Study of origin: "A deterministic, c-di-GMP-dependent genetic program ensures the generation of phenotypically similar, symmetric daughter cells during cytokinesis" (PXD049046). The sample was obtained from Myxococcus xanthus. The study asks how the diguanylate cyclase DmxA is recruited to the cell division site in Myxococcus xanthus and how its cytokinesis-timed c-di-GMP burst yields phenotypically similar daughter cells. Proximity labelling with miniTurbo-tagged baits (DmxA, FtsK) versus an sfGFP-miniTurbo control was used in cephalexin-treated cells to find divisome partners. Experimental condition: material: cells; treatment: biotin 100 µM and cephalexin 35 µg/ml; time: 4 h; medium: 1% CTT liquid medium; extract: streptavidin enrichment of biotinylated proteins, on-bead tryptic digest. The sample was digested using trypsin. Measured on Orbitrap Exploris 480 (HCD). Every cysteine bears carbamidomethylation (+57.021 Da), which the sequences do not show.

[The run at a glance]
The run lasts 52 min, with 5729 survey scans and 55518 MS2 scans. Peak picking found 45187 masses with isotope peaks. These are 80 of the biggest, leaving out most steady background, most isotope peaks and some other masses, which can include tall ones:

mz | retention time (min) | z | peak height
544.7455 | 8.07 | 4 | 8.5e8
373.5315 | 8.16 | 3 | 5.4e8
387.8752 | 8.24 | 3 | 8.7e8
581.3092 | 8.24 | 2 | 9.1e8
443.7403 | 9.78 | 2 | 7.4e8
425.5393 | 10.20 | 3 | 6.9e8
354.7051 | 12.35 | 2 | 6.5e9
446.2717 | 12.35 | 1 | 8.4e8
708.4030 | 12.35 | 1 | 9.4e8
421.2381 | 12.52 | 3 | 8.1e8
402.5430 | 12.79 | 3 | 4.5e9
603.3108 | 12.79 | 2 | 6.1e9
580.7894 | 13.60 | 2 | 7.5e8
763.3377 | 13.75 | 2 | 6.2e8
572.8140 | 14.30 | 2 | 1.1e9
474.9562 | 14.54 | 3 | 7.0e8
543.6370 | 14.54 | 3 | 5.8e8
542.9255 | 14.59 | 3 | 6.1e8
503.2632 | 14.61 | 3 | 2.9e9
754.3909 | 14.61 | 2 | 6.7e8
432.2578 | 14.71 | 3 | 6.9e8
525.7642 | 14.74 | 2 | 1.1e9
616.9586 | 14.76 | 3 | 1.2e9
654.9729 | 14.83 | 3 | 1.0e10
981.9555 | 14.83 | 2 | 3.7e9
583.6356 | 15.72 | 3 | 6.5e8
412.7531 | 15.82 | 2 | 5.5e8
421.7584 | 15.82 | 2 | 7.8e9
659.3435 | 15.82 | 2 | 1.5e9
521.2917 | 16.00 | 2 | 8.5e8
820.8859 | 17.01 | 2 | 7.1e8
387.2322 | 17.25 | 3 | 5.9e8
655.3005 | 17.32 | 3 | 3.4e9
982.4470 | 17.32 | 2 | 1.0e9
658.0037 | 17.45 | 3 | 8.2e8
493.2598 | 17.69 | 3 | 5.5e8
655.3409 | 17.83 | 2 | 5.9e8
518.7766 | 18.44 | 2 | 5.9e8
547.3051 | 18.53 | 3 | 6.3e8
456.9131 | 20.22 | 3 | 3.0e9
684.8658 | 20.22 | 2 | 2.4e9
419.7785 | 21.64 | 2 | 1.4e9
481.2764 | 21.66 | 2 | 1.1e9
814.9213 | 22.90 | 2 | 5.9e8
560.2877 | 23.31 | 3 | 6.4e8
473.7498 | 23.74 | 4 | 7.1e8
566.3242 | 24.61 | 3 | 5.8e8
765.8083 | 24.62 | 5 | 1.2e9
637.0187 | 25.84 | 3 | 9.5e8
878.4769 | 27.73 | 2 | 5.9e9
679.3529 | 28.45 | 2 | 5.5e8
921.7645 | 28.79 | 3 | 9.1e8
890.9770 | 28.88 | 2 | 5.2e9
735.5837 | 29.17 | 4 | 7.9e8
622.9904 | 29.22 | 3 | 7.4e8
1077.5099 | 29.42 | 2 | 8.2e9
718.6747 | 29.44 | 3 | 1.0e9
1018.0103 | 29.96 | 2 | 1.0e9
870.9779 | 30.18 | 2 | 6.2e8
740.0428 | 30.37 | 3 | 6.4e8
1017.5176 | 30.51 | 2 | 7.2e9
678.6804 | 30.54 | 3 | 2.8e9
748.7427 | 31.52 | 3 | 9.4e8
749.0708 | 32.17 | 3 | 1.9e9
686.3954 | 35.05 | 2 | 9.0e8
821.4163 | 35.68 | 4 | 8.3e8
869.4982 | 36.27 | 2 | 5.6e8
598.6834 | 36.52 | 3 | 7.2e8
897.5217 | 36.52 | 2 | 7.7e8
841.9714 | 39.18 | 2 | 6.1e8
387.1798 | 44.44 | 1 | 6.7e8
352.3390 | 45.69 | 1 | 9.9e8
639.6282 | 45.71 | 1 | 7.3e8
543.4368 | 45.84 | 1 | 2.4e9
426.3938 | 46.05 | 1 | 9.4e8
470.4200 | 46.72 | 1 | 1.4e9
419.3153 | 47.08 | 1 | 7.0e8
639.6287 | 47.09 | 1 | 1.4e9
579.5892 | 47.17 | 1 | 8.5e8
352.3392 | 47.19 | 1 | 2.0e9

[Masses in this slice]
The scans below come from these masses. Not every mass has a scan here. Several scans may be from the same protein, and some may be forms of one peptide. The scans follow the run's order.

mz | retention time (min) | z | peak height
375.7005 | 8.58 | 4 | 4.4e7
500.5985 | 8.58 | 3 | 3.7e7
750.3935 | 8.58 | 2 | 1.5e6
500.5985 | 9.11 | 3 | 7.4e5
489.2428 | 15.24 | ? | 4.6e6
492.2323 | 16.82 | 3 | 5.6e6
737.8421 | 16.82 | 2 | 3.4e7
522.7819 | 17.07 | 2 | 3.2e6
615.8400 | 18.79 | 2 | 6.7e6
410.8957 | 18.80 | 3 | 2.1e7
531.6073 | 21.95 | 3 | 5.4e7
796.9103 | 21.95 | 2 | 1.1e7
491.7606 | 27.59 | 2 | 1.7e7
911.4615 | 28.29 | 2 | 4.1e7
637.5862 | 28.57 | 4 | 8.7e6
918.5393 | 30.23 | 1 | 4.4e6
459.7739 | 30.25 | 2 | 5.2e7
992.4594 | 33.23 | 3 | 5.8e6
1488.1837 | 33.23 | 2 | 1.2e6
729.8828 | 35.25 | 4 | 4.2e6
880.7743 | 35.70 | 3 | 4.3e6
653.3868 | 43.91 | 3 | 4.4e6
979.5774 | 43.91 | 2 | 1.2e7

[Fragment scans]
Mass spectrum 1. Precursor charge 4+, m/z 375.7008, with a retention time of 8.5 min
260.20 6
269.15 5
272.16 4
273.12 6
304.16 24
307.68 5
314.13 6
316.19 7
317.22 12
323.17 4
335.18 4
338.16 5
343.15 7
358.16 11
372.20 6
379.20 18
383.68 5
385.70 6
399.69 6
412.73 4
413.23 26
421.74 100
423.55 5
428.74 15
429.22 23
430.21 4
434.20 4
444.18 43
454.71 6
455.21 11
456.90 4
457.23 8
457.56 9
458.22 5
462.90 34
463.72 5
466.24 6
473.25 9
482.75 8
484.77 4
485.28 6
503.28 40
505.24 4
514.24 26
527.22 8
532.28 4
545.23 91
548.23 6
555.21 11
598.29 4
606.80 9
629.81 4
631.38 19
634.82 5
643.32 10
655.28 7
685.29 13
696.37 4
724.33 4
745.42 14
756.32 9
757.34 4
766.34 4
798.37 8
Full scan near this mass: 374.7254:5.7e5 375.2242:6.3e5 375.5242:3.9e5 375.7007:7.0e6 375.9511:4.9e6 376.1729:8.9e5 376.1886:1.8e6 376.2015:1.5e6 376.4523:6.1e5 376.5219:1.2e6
Putative peptide: LTGDRDPNKGEGLK
Assignment confidence: 0.99
Peak labels: 260.20 y2; 307.68 y6-NH3++; 316.19 y6++; 317.22 y3; 412.73 y8-H2O++; 413.23 y8-NH3++; 421.74 y8++; 429.22 y12+++; 430.21 int. TGDR; 444.18 int. GDRD; 462.90 y13+++; 485.28 y5-H2O; 503.28 y5; 631.38 y6; 634.82 y12-NH3++; 643.32 y12++; 745.42 y7

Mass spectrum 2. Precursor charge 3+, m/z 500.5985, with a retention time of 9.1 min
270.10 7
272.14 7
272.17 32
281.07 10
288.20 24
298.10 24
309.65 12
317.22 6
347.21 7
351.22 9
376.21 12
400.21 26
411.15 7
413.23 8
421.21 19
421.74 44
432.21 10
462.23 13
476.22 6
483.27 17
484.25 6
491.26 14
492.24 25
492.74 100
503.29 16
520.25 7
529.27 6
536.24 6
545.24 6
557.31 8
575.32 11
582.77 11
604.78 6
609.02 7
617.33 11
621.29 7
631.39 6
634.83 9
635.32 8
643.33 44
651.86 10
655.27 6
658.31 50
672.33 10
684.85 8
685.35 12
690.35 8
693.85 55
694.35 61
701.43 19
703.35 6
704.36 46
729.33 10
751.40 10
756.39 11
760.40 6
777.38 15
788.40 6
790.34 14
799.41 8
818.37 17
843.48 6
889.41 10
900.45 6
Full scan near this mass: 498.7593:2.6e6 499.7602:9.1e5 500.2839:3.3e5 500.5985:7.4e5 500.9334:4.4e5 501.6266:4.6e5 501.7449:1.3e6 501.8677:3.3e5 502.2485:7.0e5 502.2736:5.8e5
Same neutral mass as scan 1, at another charge. Shared peaks include scan 1's y3, y5, y6, y8++ and y12++.
Putative peptide: LTGDRDPNKGEGLK
Assignment confidence: 0.99
Peak labels: 317.22 y3; 413.23 y8-NH3++; 421.74 y8++; 503.29 y5; 557.31 y10++; 631.39 y6; 634.83 y12-NH3++; 643.33 y12++; 658.31 b6; 684.85 y13-H2O++; 685.35 y13-NH3++; 693.85 y13++; 694.35 y13++ isotope

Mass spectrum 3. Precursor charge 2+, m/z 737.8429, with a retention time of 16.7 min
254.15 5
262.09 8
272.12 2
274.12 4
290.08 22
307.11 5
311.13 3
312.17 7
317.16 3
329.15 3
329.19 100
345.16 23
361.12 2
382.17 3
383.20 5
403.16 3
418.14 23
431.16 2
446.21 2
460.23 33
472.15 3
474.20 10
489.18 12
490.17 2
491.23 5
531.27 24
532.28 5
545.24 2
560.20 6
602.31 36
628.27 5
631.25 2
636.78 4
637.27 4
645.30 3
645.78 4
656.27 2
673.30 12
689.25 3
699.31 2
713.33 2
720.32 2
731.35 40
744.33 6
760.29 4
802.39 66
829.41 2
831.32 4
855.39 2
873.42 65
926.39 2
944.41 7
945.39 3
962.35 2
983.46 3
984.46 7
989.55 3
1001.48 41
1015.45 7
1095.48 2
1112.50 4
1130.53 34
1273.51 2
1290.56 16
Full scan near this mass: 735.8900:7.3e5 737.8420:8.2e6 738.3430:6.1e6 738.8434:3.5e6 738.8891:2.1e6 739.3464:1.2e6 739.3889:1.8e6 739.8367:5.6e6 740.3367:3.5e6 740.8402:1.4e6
Putative peptide: ALCEQAAEAAMPGR
Assignment confidence: 0.99
Peak labels: 262.09 int. CE-CO; 272.12 int. AAE; 274.12 int. LC; 290.08 int. CE; 312.17 y3-NH3; 317.16 a3; 329.19 y3; 345.16 b3; 403.16 int. LCE; 418.14 int. CEQ; 446.21 a4; 460.23 y4; 474.20 b4; 489.18 int. CEQA; 531.27 y5; 602.31 y6; 636.78 y12-H2O++; 637.27 y12-NH3++; 645.78 y12++; 656.27 b6-NH3; 673.30 b6; 713.33 y7-H2O; 731.35 y7; 744.33 b7; 802.39 y8; 873.42 y9; 944.41 b9; 983.46 y10-H2O; 984.46 y10-NH3; 1001.48 y10; 1015.45 b10; 1130.53 y11; 1290.56 y12

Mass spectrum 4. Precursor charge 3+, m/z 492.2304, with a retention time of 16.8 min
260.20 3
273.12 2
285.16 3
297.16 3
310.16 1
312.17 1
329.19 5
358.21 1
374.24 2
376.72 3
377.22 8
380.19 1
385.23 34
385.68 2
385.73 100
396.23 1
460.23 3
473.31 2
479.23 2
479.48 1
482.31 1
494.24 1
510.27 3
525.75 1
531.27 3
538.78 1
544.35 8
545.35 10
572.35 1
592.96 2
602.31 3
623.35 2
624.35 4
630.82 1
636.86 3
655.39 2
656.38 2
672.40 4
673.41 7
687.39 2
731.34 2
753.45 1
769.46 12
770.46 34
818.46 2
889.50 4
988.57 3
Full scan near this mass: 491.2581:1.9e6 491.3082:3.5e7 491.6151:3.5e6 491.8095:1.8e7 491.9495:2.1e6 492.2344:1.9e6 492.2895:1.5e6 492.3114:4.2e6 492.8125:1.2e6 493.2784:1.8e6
The same neutral mass as scan 3, at another charge and at about the same time. Shared peaks include that scan's y3, y4, y5, y6 and y7.
Putative peptide: ALCEQAAEAAMPGR
Assignment confidence: 0.90
Peak labels: 312.17 y3-NH3; 329.19 y3; 460.23 y4; 531.27 y5; 602.31 y6; 731.34 y7
Probably mixed in: LVPQAVNIK/2 at m/z 491.31, with 260.20 y2; 374.24 y3; 473.31 y4; 544.35 y5; 672.40 y6; 769.46 y7

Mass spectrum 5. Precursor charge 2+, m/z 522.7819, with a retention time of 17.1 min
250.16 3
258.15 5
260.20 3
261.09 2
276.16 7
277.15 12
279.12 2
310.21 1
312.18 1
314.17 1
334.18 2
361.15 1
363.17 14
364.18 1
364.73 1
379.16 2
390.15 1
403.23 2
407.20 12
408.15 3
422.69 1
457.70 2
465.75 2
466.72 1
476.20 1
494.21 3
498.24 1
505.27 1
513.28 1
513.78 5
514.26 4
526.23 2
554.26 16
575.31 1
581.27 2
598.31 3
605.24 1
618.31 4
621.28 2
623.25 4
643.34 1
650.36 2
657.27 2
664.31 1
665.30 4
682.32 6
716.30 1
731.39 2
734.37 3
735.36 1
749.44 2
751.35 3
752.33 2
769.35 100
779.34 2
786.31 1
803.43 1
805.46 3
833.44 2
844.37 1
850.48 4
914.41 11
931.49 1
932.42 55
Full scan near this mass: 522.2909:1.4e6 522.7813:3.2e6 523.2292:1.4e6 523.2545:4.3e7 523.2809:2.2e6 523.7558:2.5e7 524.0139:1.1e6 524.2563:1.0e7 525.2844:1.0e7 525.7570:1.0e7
Putative peptide: GHTVTLFNR
Assignment confidence: 0.40
Runners-up: another sequence or form, 0.60
Peak labels: 513.78 precursor-H2O++; 514.26 precursor-NH3++; 650.36 y5; 749.44 y6; 833.44 y7-NH3; 850.48 y7
Probably mixed in: IYSQFMEK/2 at m/z 523.25, with 276.16 y2; 277.15 b2; 407.20 y3; 554.26 y4; 682.32 y5; 769.35 y6; 932.42 y7

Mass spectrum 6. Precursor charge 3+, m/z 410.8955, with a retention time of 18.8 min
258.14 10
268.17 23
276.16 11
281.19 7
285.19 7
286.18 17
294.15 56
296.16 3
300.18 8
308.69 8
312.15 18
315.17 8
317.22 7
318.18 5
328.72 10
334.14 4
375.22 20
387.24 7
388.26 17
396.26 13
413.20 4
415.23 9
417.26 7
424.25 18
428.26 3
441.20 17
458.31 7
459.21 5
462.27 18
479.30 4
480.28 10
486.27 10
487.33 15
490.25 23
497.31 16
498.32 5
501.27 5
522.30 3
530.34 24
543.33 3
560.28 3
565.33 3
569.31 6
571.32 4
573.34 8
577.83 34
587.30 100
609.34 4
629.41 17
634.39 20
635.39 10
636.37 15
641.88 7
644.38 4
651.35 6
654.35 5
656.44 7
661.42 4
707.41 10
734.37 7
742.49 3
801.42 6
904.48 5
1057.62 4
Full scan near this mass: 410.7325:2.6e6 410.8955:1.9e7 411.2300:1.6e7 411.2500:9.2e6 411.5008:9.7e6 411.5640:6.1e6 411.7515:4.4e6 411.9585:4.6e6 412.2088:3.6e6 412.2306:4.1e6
Putative peptide: TKPGLFPDVEK
Assignment confidence: 0.99
Peak labels: 258.14 y2-H2O; 268.17 int. PGL; 276.16 y2; 294.15 y5++; 312.15 int. PDV; 318.18 int. GLF; 375.22 y3; 396.26 int. KPGL; 415.23 int. PGLF; 441.20 int. PDVE; 479.30 b5-H2O; 480.28 b5-NH3; 490.25 y4; 497.31 b5; 501.27 y9++; 587.30 y5; 644.38 b6; 734.37 y6; 904.48 y8
Probably mixed in: VFIKPGSGNIVINKR/4 at m/z 411.25, with 417.26 y3; 530.34 y4; 629.41 y5; 742.49 y6; 1057.62 y10

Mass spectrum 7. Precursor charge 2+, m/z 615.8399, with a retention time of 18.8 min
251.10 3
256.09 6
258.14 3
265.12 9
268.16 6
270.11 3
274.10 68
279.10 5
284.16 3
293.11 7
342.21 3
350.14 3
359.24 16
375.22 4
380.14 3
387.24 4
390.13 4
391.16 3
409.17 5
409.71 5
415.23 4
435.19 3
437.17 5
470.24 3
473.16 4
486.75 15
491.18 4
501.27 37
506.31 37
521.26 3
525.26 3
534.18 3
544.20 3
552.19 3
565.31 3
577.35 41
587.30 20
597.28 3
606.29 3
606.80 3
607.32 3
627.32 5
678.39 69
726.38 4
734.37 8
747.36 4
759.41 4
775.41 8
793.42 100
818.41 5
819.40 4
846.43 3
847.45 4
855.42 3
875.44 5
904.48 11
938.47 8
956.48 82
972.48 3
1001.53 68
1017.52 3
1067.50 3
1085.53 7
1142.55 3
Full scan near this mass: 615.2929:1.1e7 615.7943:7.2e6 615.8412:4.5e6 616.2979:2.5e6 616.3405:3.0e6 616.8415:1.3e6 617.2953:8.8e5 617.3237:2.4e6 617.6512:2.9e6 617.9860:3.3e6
Same neutral mass as scan 6, in a different charge state and at about the same time. The peaks in common include that scan's y3, y5, y6, y8 and y9++.
Putative peptide: TKPGLFPDVEK
Assignment confidence: 0.99
Peak labels: 258.14 y2-H2O; 268.16 int. PGL; 375.22 y3; 415.23 int. PGLF; 501.27 y9++; 565.31 y10++; 587.30 y5; 627.32 int. PGLFPD; 734.37 y6; 847.45 y7; 904.48 y8; 1001.53 y9
Probably mixed in: SGEYDTAFIAR/2 at m/z 615.29, with 274.10 b3; 359.24 y3; 437.17 b4; 506.31 y4; 552.19 b5; 577.35 y5; 678.39 y6; 793.42 y7; 956.48 y8; 1085.53 y9; 1142.55 y10

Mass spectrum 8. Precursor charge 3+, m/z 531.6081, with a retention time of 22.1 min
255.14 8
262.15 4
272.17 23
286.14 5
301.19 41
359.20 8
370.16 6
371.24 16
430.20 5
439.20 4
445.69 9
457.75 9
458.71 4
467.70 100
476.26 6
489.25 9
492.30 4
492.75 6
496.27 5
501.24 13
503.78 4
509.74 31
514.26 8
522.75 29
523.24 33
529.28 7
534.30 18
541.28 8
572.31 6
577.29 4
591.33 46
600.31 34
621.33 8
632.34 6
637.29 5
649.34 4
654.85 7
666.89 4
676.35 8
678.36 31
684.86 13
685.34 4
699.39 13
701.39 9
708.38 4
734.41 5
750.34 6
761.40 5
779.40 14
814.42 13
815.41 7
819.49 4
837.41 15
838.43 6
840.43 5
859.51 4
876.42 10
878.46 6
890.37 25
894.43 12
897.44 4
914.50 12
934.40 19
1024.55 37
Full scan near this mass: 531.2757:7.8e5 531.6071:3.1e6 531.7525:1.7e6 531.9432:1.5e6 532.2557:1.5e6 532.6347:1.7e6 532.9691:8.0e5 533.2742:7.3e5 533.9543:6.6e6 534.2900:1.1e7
Putative peptide: KWDAVVDTSGYVPR
Assignment confidence: 0.99
Peak labels: 255.14 y2-NH3; 272.17 y2; 286.14 int. DAV; 371.24 y3; 430.20 b3; 439.20 y8-NH3++; 492.75 b9-H2O++; 501.24 b4; 534.30 y4; 591.33 y5; 600.31 b5; 678.36 y6; 699.39 b6; 761.40 y7-H2O; 779.40 y7; 814.42 b7; 876.42 y8-H2O; 894.43 y8; 897.44 b8-H2O

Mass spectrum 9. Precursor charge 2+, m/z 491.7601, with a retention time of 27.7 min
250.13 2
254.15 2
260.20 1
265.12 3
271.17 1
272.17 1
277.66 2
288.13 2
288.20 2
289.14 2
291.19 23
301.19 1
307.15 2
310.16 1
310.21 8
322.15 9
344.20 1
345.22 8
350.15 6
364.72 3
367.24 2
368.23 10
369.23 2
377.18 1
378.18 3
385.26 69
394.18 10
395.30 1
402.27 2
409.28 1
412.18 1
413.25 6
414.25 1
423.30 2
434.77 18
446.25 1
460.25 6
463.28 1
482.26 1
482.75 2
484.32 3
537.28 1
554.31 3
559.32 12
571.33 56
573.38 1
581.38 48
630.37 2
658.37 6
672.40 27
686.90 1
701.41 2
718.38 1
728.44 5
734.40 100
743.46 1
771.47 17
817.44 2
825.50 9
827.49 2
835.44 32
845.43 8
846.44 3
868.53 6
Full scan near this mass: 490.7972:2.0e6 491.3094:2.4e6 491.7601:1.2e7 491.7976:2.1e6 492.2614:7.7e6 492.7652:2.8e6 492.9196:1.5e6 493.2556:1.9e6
Putative peptide: FTYWPLR
Assignment confidence: 0.99
Peak labels: 265.12 int. TY; 271.17 y2-NH3; 277.66 y4-NH3++; 288.20 y2; 322.15 int. YW-CO; 350.15 int. YW; 367.24 y3-H2O; 368.23 y3-NH3; 385.26 y3; 394.18 b3-H2O; 412.18 b3; 482.75 precursor-H2O++; 554.31 y4-NH3; 571.33 y4; 734.40 y5; 817.44 y6-H2O; 835.44 y6
Probably mixed in: LPVLVDLGR/2 at m/z 491.31, with 310.21 b3; 345.22 y3; 423.30 b4; 460.25 y4; 559.32 y5; 672.40 y6; 771.47 y7; 868.53 y8

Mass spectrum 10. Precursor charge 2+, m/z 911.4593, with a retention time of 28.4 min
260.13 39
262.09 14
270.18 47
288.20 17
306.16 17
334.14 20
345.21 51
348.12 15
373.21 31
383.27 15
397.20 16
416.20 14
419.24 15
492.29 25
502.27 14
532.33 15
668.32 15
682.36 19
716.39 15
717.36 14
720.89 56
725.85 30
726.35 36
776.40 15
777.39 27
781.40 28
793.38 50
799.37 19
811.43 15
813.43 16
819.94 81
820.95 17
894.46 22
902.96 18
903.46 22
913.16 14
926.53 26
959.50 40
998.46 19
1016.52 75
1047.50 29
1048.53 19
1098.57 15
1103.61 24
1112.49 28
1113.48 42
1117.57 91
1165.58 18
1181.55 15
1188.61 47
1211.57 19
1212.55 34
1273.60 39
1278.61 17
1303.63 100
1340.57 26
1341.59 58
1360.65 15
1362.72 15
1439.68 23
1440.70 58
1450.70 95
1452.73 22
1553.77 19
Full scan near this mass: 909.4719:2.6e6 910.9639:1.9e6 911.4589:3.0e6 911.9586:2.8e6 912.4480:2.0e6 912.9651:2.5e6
Putative peptide: TTGIFNATGPSQDLLMR
Assignment confidence: 0.99
Peak labels: 260.13 b3; 306.16 y2; 345.21 a4; 373.21 b4; 419.24 y3; 502.27 b5-H2O; 532.33 y4; 902.96 precursor-NH3++; 903.46 precursor-NH3++ isotope; 959.50 y8; 1016.52 y9; 1047.50 b11; 1117.57 y10; 1188.61 y11

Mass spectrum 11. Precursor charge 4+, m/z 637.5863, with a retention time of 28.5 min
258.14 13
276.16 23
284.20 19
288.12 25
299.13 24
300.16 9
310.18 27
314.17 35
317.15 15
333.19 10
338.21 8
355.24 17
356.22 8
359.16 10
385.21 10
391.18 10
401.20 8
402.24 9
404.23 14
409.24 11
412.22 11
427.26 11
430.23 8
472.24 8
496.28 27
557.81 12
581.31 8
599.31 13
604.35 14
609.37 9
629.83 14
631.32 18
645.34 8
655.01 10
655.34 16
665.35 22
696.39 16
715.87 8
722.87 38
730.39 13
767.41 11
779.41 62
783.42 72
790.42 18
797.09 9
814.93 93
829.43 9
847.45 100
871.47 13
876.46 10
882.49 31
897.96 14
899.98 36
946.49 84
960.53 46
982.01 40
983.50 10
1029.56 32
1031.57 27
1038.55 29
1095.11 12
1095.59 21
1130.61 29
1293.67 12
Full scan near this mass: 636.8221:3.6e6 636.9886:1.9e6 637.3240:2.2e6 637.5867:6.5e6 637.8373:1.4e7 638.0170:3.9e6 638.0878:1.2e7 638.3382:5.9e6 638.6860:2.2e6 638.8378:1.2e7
Putative peptide: ASAELLAPHVQHYTFVSSISVYK
Assignment confidence: 0.99
Peak labels: 288.12 int. SAE; 310.18 y2; 314.17 int. AEL; 338.21 int. ELL-H2O; 356.22 int. ELL; 359.16 b4; 401.20 int. SAEL; 409.24 y3; 427.26 int. AELL; 472.24 b5; 496.28 y4; 599.31 int. PHVQH; 609.37 y5; 631.32 y16+++; 655.01 y17+++; 655.34 y17+++ isotope; 696.39 y6; 715.87 y12++; 730.39 y19+++; 783.42 y7; 797.09 y21+++; 829.43 y14++; 882.49 y8; 897.96 y15++; 946.49 y16++; 982.01 y17++; 1029.56 y9; 1038.55 y18++; 1095.11 y19++; 1130.61 y10; 1293.67 y11

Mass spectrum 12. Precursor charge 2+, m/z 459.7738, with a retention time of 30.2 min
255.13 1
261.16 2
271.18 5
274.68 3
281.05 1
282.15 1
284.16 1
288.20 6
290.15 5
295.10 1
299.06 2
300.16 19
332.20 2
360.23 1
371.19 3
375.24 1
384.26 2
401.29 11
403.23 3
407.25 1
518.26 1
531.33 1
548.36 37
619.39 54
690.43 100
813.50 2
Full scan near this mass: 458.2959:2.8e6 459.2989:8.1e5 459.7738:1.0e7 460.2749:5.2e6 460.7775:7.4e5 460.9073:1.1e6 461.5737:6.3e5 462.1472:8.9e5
Putative peptide: DLAAFIIR
Assignment confidence: 0.99
Peak labels: 261.16 int. FI; 271.18 y2-NH3; 274.68 y4++; 282.15 b3-H2O; 288.20 y2; 290.15 int. AAF; 300.16 b3; 332.20 int. AFI; 371.19 b4; 384.26 y3-NH3; 401.29 y3; 403.23 int. LAAF; 518.26 b5; 531.33 y4-NH3; 548.36 y4; 619.39 y5; 690.43 y6

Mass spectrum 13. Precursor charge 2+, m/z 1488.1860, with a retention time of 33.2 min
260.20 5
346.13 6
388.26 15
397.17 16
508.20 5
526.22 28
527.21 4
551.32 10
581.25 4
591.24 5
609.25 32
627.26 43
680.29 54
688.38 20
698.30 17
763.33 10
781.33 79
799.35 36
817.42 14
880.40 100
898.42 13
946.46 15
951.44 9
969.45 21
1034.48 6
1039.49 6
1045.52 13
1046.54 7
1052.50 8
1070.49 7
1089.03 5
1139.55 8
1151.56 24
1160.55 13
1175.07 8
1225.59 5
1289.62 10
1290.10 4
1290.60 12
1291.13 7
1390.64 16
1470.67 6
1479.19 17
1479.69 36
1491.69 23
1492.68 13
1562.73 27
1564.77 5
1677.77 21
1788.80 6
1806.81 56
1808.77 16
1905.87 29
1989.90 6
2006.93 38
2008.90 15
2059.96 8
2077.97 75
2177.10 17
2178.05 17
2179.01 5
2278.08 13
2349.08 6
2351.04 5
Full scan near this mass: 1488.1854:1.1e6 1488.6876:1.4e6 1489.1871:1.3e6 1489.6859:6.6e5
Putative peptide: [Gln->pyro-Glu]-QGLDETATVATVEDATTEDVEEHYGALK
Assignment confidence: 0.99
Peak labels: 260.20 y2; 346.13 int. DET; 388.26 y4; 397.17 b4; 508.20 b5-H2O; 526.22 b5; 551.32 y5; 609.25 b6-H2O; 627.26 b6; 680.29 b7-H2O; 688.38 y6; 698.30 b7; 781.33 b8-H2O; 799.35 b8; 817.42 y7; 880.40 b9-H2O; 898.42 b9; 946.46 y8; 951.44 b10-H2O; 969.45 b10; 1039.49 y19++; 1045.52 y9; 1052.50 b11-H2O; 1070.49 b11; 1089.03 y20++; 1139.55 y21++; 1151.56 b12-H2O; 1160.55 y10; 1175.07 y22++; 1225.59 y23++; 1289.62 y11; 1290.10 y24++; 1290.60 y24++ isotope; 1390.64 y12; 1479.19 precursor-H2O++; 1479.69 precursor-NH3++; 1491.69 y13; 1562.73 y14; 1677.77 y15; 1788.80 y16-H2O; 1806.81 y16; 1905.87 y17; 1989.90 y18-NH3; 2006.93 y18; 2059.96 y19-H2O; 2077.97 y19; 2278.08 y21; 2349.08 y22

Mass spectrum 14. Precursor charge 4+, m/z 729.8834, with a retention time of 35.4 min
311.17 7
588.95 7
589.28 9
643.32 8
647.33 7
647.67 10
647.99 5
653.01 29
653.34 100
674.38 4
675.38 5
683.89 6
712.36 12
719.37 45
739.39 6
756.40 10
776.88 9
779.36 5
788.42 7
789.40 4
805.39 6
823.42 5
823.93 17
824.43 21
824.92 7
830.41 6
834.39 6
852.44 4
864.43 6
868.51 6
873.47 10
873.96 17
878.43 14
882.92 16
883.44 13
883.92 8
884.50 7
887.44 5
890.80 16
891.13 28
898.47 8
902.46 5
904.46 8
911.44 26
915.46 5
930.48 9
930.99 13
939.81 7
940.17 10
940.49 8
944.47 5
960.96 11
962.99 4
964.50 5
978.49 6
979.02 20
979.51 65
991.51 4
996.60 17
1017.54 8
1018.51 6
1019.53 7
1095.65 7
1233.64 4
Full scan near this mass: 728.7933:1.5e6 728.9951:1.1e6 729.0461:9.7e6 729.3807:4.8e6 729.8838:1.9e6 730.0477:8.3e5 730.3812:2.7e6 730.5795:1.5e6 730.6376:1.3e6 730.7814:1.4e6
Putative peptide: VFNVRPGLIVGPDDPSDRFTYWPLR
Assignment confidence: 0.90
Peak labels: 588.95 y14+++; 589.28 y14+++ isotope; 674.38 b13-NH3++; 719.37 y11++; 776.88 y12++; 823.42 b16-H2O++; 823.93 b16-NH3++; 824.43 b16-NH3++ isotope; 834.39 y13++; 882.92 y14++; 890.80 y23+++; 891.13 y23+++ isotope; 911.44 y15++; 939.81 y24+++; 960.96 y16++; 964.50 y7-H2O; 996.60 b9; 1095.65 b10

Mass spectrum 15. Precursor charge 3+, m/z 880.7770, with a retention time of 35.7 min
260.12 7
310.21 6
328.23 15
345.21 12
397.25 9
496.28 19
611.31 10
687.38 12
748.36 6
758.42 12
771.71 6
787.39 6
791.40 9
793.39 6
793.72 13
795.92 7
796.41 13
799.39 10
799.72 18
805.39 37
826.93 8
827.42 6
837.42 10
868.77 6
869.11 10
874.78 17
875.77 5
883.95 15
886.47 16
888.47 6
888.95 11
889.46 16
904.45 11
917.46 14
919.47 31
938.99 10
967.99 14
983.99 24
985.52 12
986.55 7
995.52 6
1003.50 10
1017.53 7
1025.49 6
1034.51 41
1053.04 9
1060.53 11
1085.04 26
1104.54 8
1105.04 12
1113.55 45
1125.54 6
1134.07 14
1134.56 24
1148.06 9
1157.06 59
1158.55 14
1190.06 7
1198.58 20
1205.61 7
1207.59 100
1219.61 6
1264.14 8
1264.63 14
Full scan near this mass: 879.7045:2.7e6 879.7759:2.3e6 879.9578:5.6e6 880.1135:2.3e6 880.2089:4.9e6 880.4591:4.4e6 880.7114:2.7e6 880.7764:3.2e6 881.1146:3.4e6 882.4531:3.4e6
Putative peptide: TTGIFNATGPSQDLLMRDFLEANK selected as M+1
Assignment confidence: 0.90
Peak labels: 260.12 b3; 874.78 precursor-NH3+++; 888.95 y15++; 889.46 y15++ isotope; 917.46 y16++; 967.99 y17++; 1003.50 y18++; 1060.53 y19++; 1125.54 y20-NH3++; 1134.07 y20++; 1134.56 y20++ isotope; 1158.55 b12-NH3; 1219.61 y10-NH3

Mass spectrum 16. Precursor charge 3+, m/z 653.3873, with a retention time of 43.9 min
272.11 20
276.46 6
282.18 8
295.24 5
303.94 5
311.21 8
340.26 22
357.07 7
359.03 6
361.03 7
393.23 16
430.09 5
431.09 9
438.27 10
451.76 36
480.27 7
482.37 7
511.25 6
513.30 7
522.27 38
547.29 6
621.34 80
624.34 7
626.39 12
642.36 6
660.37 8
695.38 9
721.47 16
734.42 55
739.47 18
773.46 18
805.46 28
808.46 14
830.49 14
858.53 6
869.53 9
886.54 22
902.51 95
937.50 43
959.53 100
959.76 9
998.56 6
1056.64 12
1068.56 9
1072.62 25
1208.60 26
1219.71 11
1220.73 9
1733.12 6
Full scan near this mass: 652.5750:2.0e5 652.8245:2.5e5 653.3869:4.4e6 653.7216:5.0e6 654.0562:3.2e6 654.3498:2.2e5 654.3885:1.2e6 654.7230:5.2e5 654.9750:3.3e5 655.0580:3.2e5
Putative peptide: ILILGGTAFLGPALVEFAR
Assignment confidence: 0.99
Peak labels: 282.18 int. PAL; 340.26 b3; 393.23 y3; 451.76 y8++; 480.27 y9++; 522.27 y4; 621.34 y5; 721.47 b8-H2O; 734.42 y6; 739.47 b8; 805.46 y7; 886.54 b9; 902.51 y8; 959.53 y9; 1056.64 b11; 1072.62 y10

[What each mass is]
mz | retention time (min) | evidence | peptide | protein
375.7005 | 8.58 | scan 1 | LTGDRDPNKGEGLK | NAD dependent epimerase/dehydratase family (Q1DEX1)
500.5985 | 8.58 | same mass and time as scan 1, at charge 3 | LTGDRDPNKGEGLK | NAD dependent epimerase/dehydratase family (Q1DEX1)
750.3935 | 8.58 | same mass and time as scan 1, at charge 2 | LTGDRDPNKGEGLK | NAD dependent epimerase/dehydratase family (Q1DEX1)
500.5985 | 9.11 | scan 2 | LTGDRDPNKGEGLK | NAD dependent epimerase/dehydratase family (Q1DEX1)
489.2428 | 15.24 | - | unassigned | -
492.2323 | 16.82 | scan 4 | ALCEQAAEAAMPGR | NAD dependent epimerase/dehydratase family (Q1DEX1)
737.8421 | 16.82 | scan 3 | ALCEQAAEAAMPGR | NAD dependent epimerase/dehydratase family (Q1DEX1)
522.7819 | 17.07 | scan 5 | GHTVTLFNR (only a guess) | NAD dependent epimerase/dehydratase family (Q1DEX1), if the peptide is right
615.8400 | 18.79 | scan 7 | TKPGLFPDVEK | NAD dependent epimerase/dehydratase family (Q1DEX1)
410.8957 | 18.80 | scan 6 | TKPGLFPDVEK | NAD dependent epimerase/dehydratase family (Q1DEX1)
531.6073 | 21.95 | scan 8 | KWDAVVDTSGYVPR | NAD dependent epimerase/dehydratase family (Q1DEX1)
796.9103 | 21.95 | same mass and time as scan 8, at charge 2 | KWDAVVDTSGYVPR | NAD dependent epimerase/dehydratase family (Q1DEX1)
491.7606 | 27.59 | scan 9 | FTYWPLR | NAD dependent epimerase/dehydratase family (Q1DEX1)
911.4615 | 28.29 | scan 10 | TTGIFNATGPSQDLLMR | NAD dependent epimerase/dehydratase family (Q1DEX1)
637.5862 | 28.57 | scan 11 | ASAELLAPHVQHYTFVSSISVYK | NAD dependent epimerase/dehydratase family (Q1DEX1)
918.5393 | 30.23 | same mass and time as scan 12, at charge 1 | DLAAFIIR | NAD dependent epimerase/dehydratase family (Q1DEX1)
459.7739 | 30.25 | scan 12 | DLAAFIIR | NAD dependent epimerase/dehydratase family (Q1DEX1)
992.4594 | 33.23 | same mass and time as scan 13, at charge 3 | [Gln->pyro-Glu]-QGLDETATVATVEDATTEDVEEHYGALK | NAD dependent epimerase/dehydratase family (Q1DEX1)
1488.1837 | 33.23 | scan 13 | [Gln->pyro-Glu]-QGLDETATVATVEDATTEDVEEHYGALK | NAD dependent epimerase/dehydratase family (Q1DEX1)
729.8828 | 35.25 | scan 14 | VFNVRPGLIVGPDDPSDRFTYWPLR | NAD dependent epimerase/dehydratase family (Q1DEX1)
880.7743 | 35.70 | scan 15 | TTGIFNATGPSQDLLMRDFLEANK selected as M+1 | NAD dependent epimerase/dehydratase family (Q1DEX1)
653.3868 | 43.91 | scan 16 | ILILGGTAFLGPALVEFAR | NAD dependent epimerase/dehydratase family (Q1DEX1)
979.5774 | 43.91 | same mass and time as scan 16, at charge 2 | ILILGGTAFLGPALVEFAR | NAD dependent epimerase/dehydratase family (Q1DEX1)

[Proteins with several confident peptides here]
- Scans 1, 2, 3, 4, 6, 7, 8, 9, 10, 11, 12, 13, 14, 15 and 16: 12 peptides of NAD dependent epimerase/dehydratase family (MXAN_0533, Q1DEX1). These scans cover residues 52-70, 84-108, 114-127, 131-153, 158-224, 248-255 and 261-284 of its 391 residues. Scan 5 may belong here too.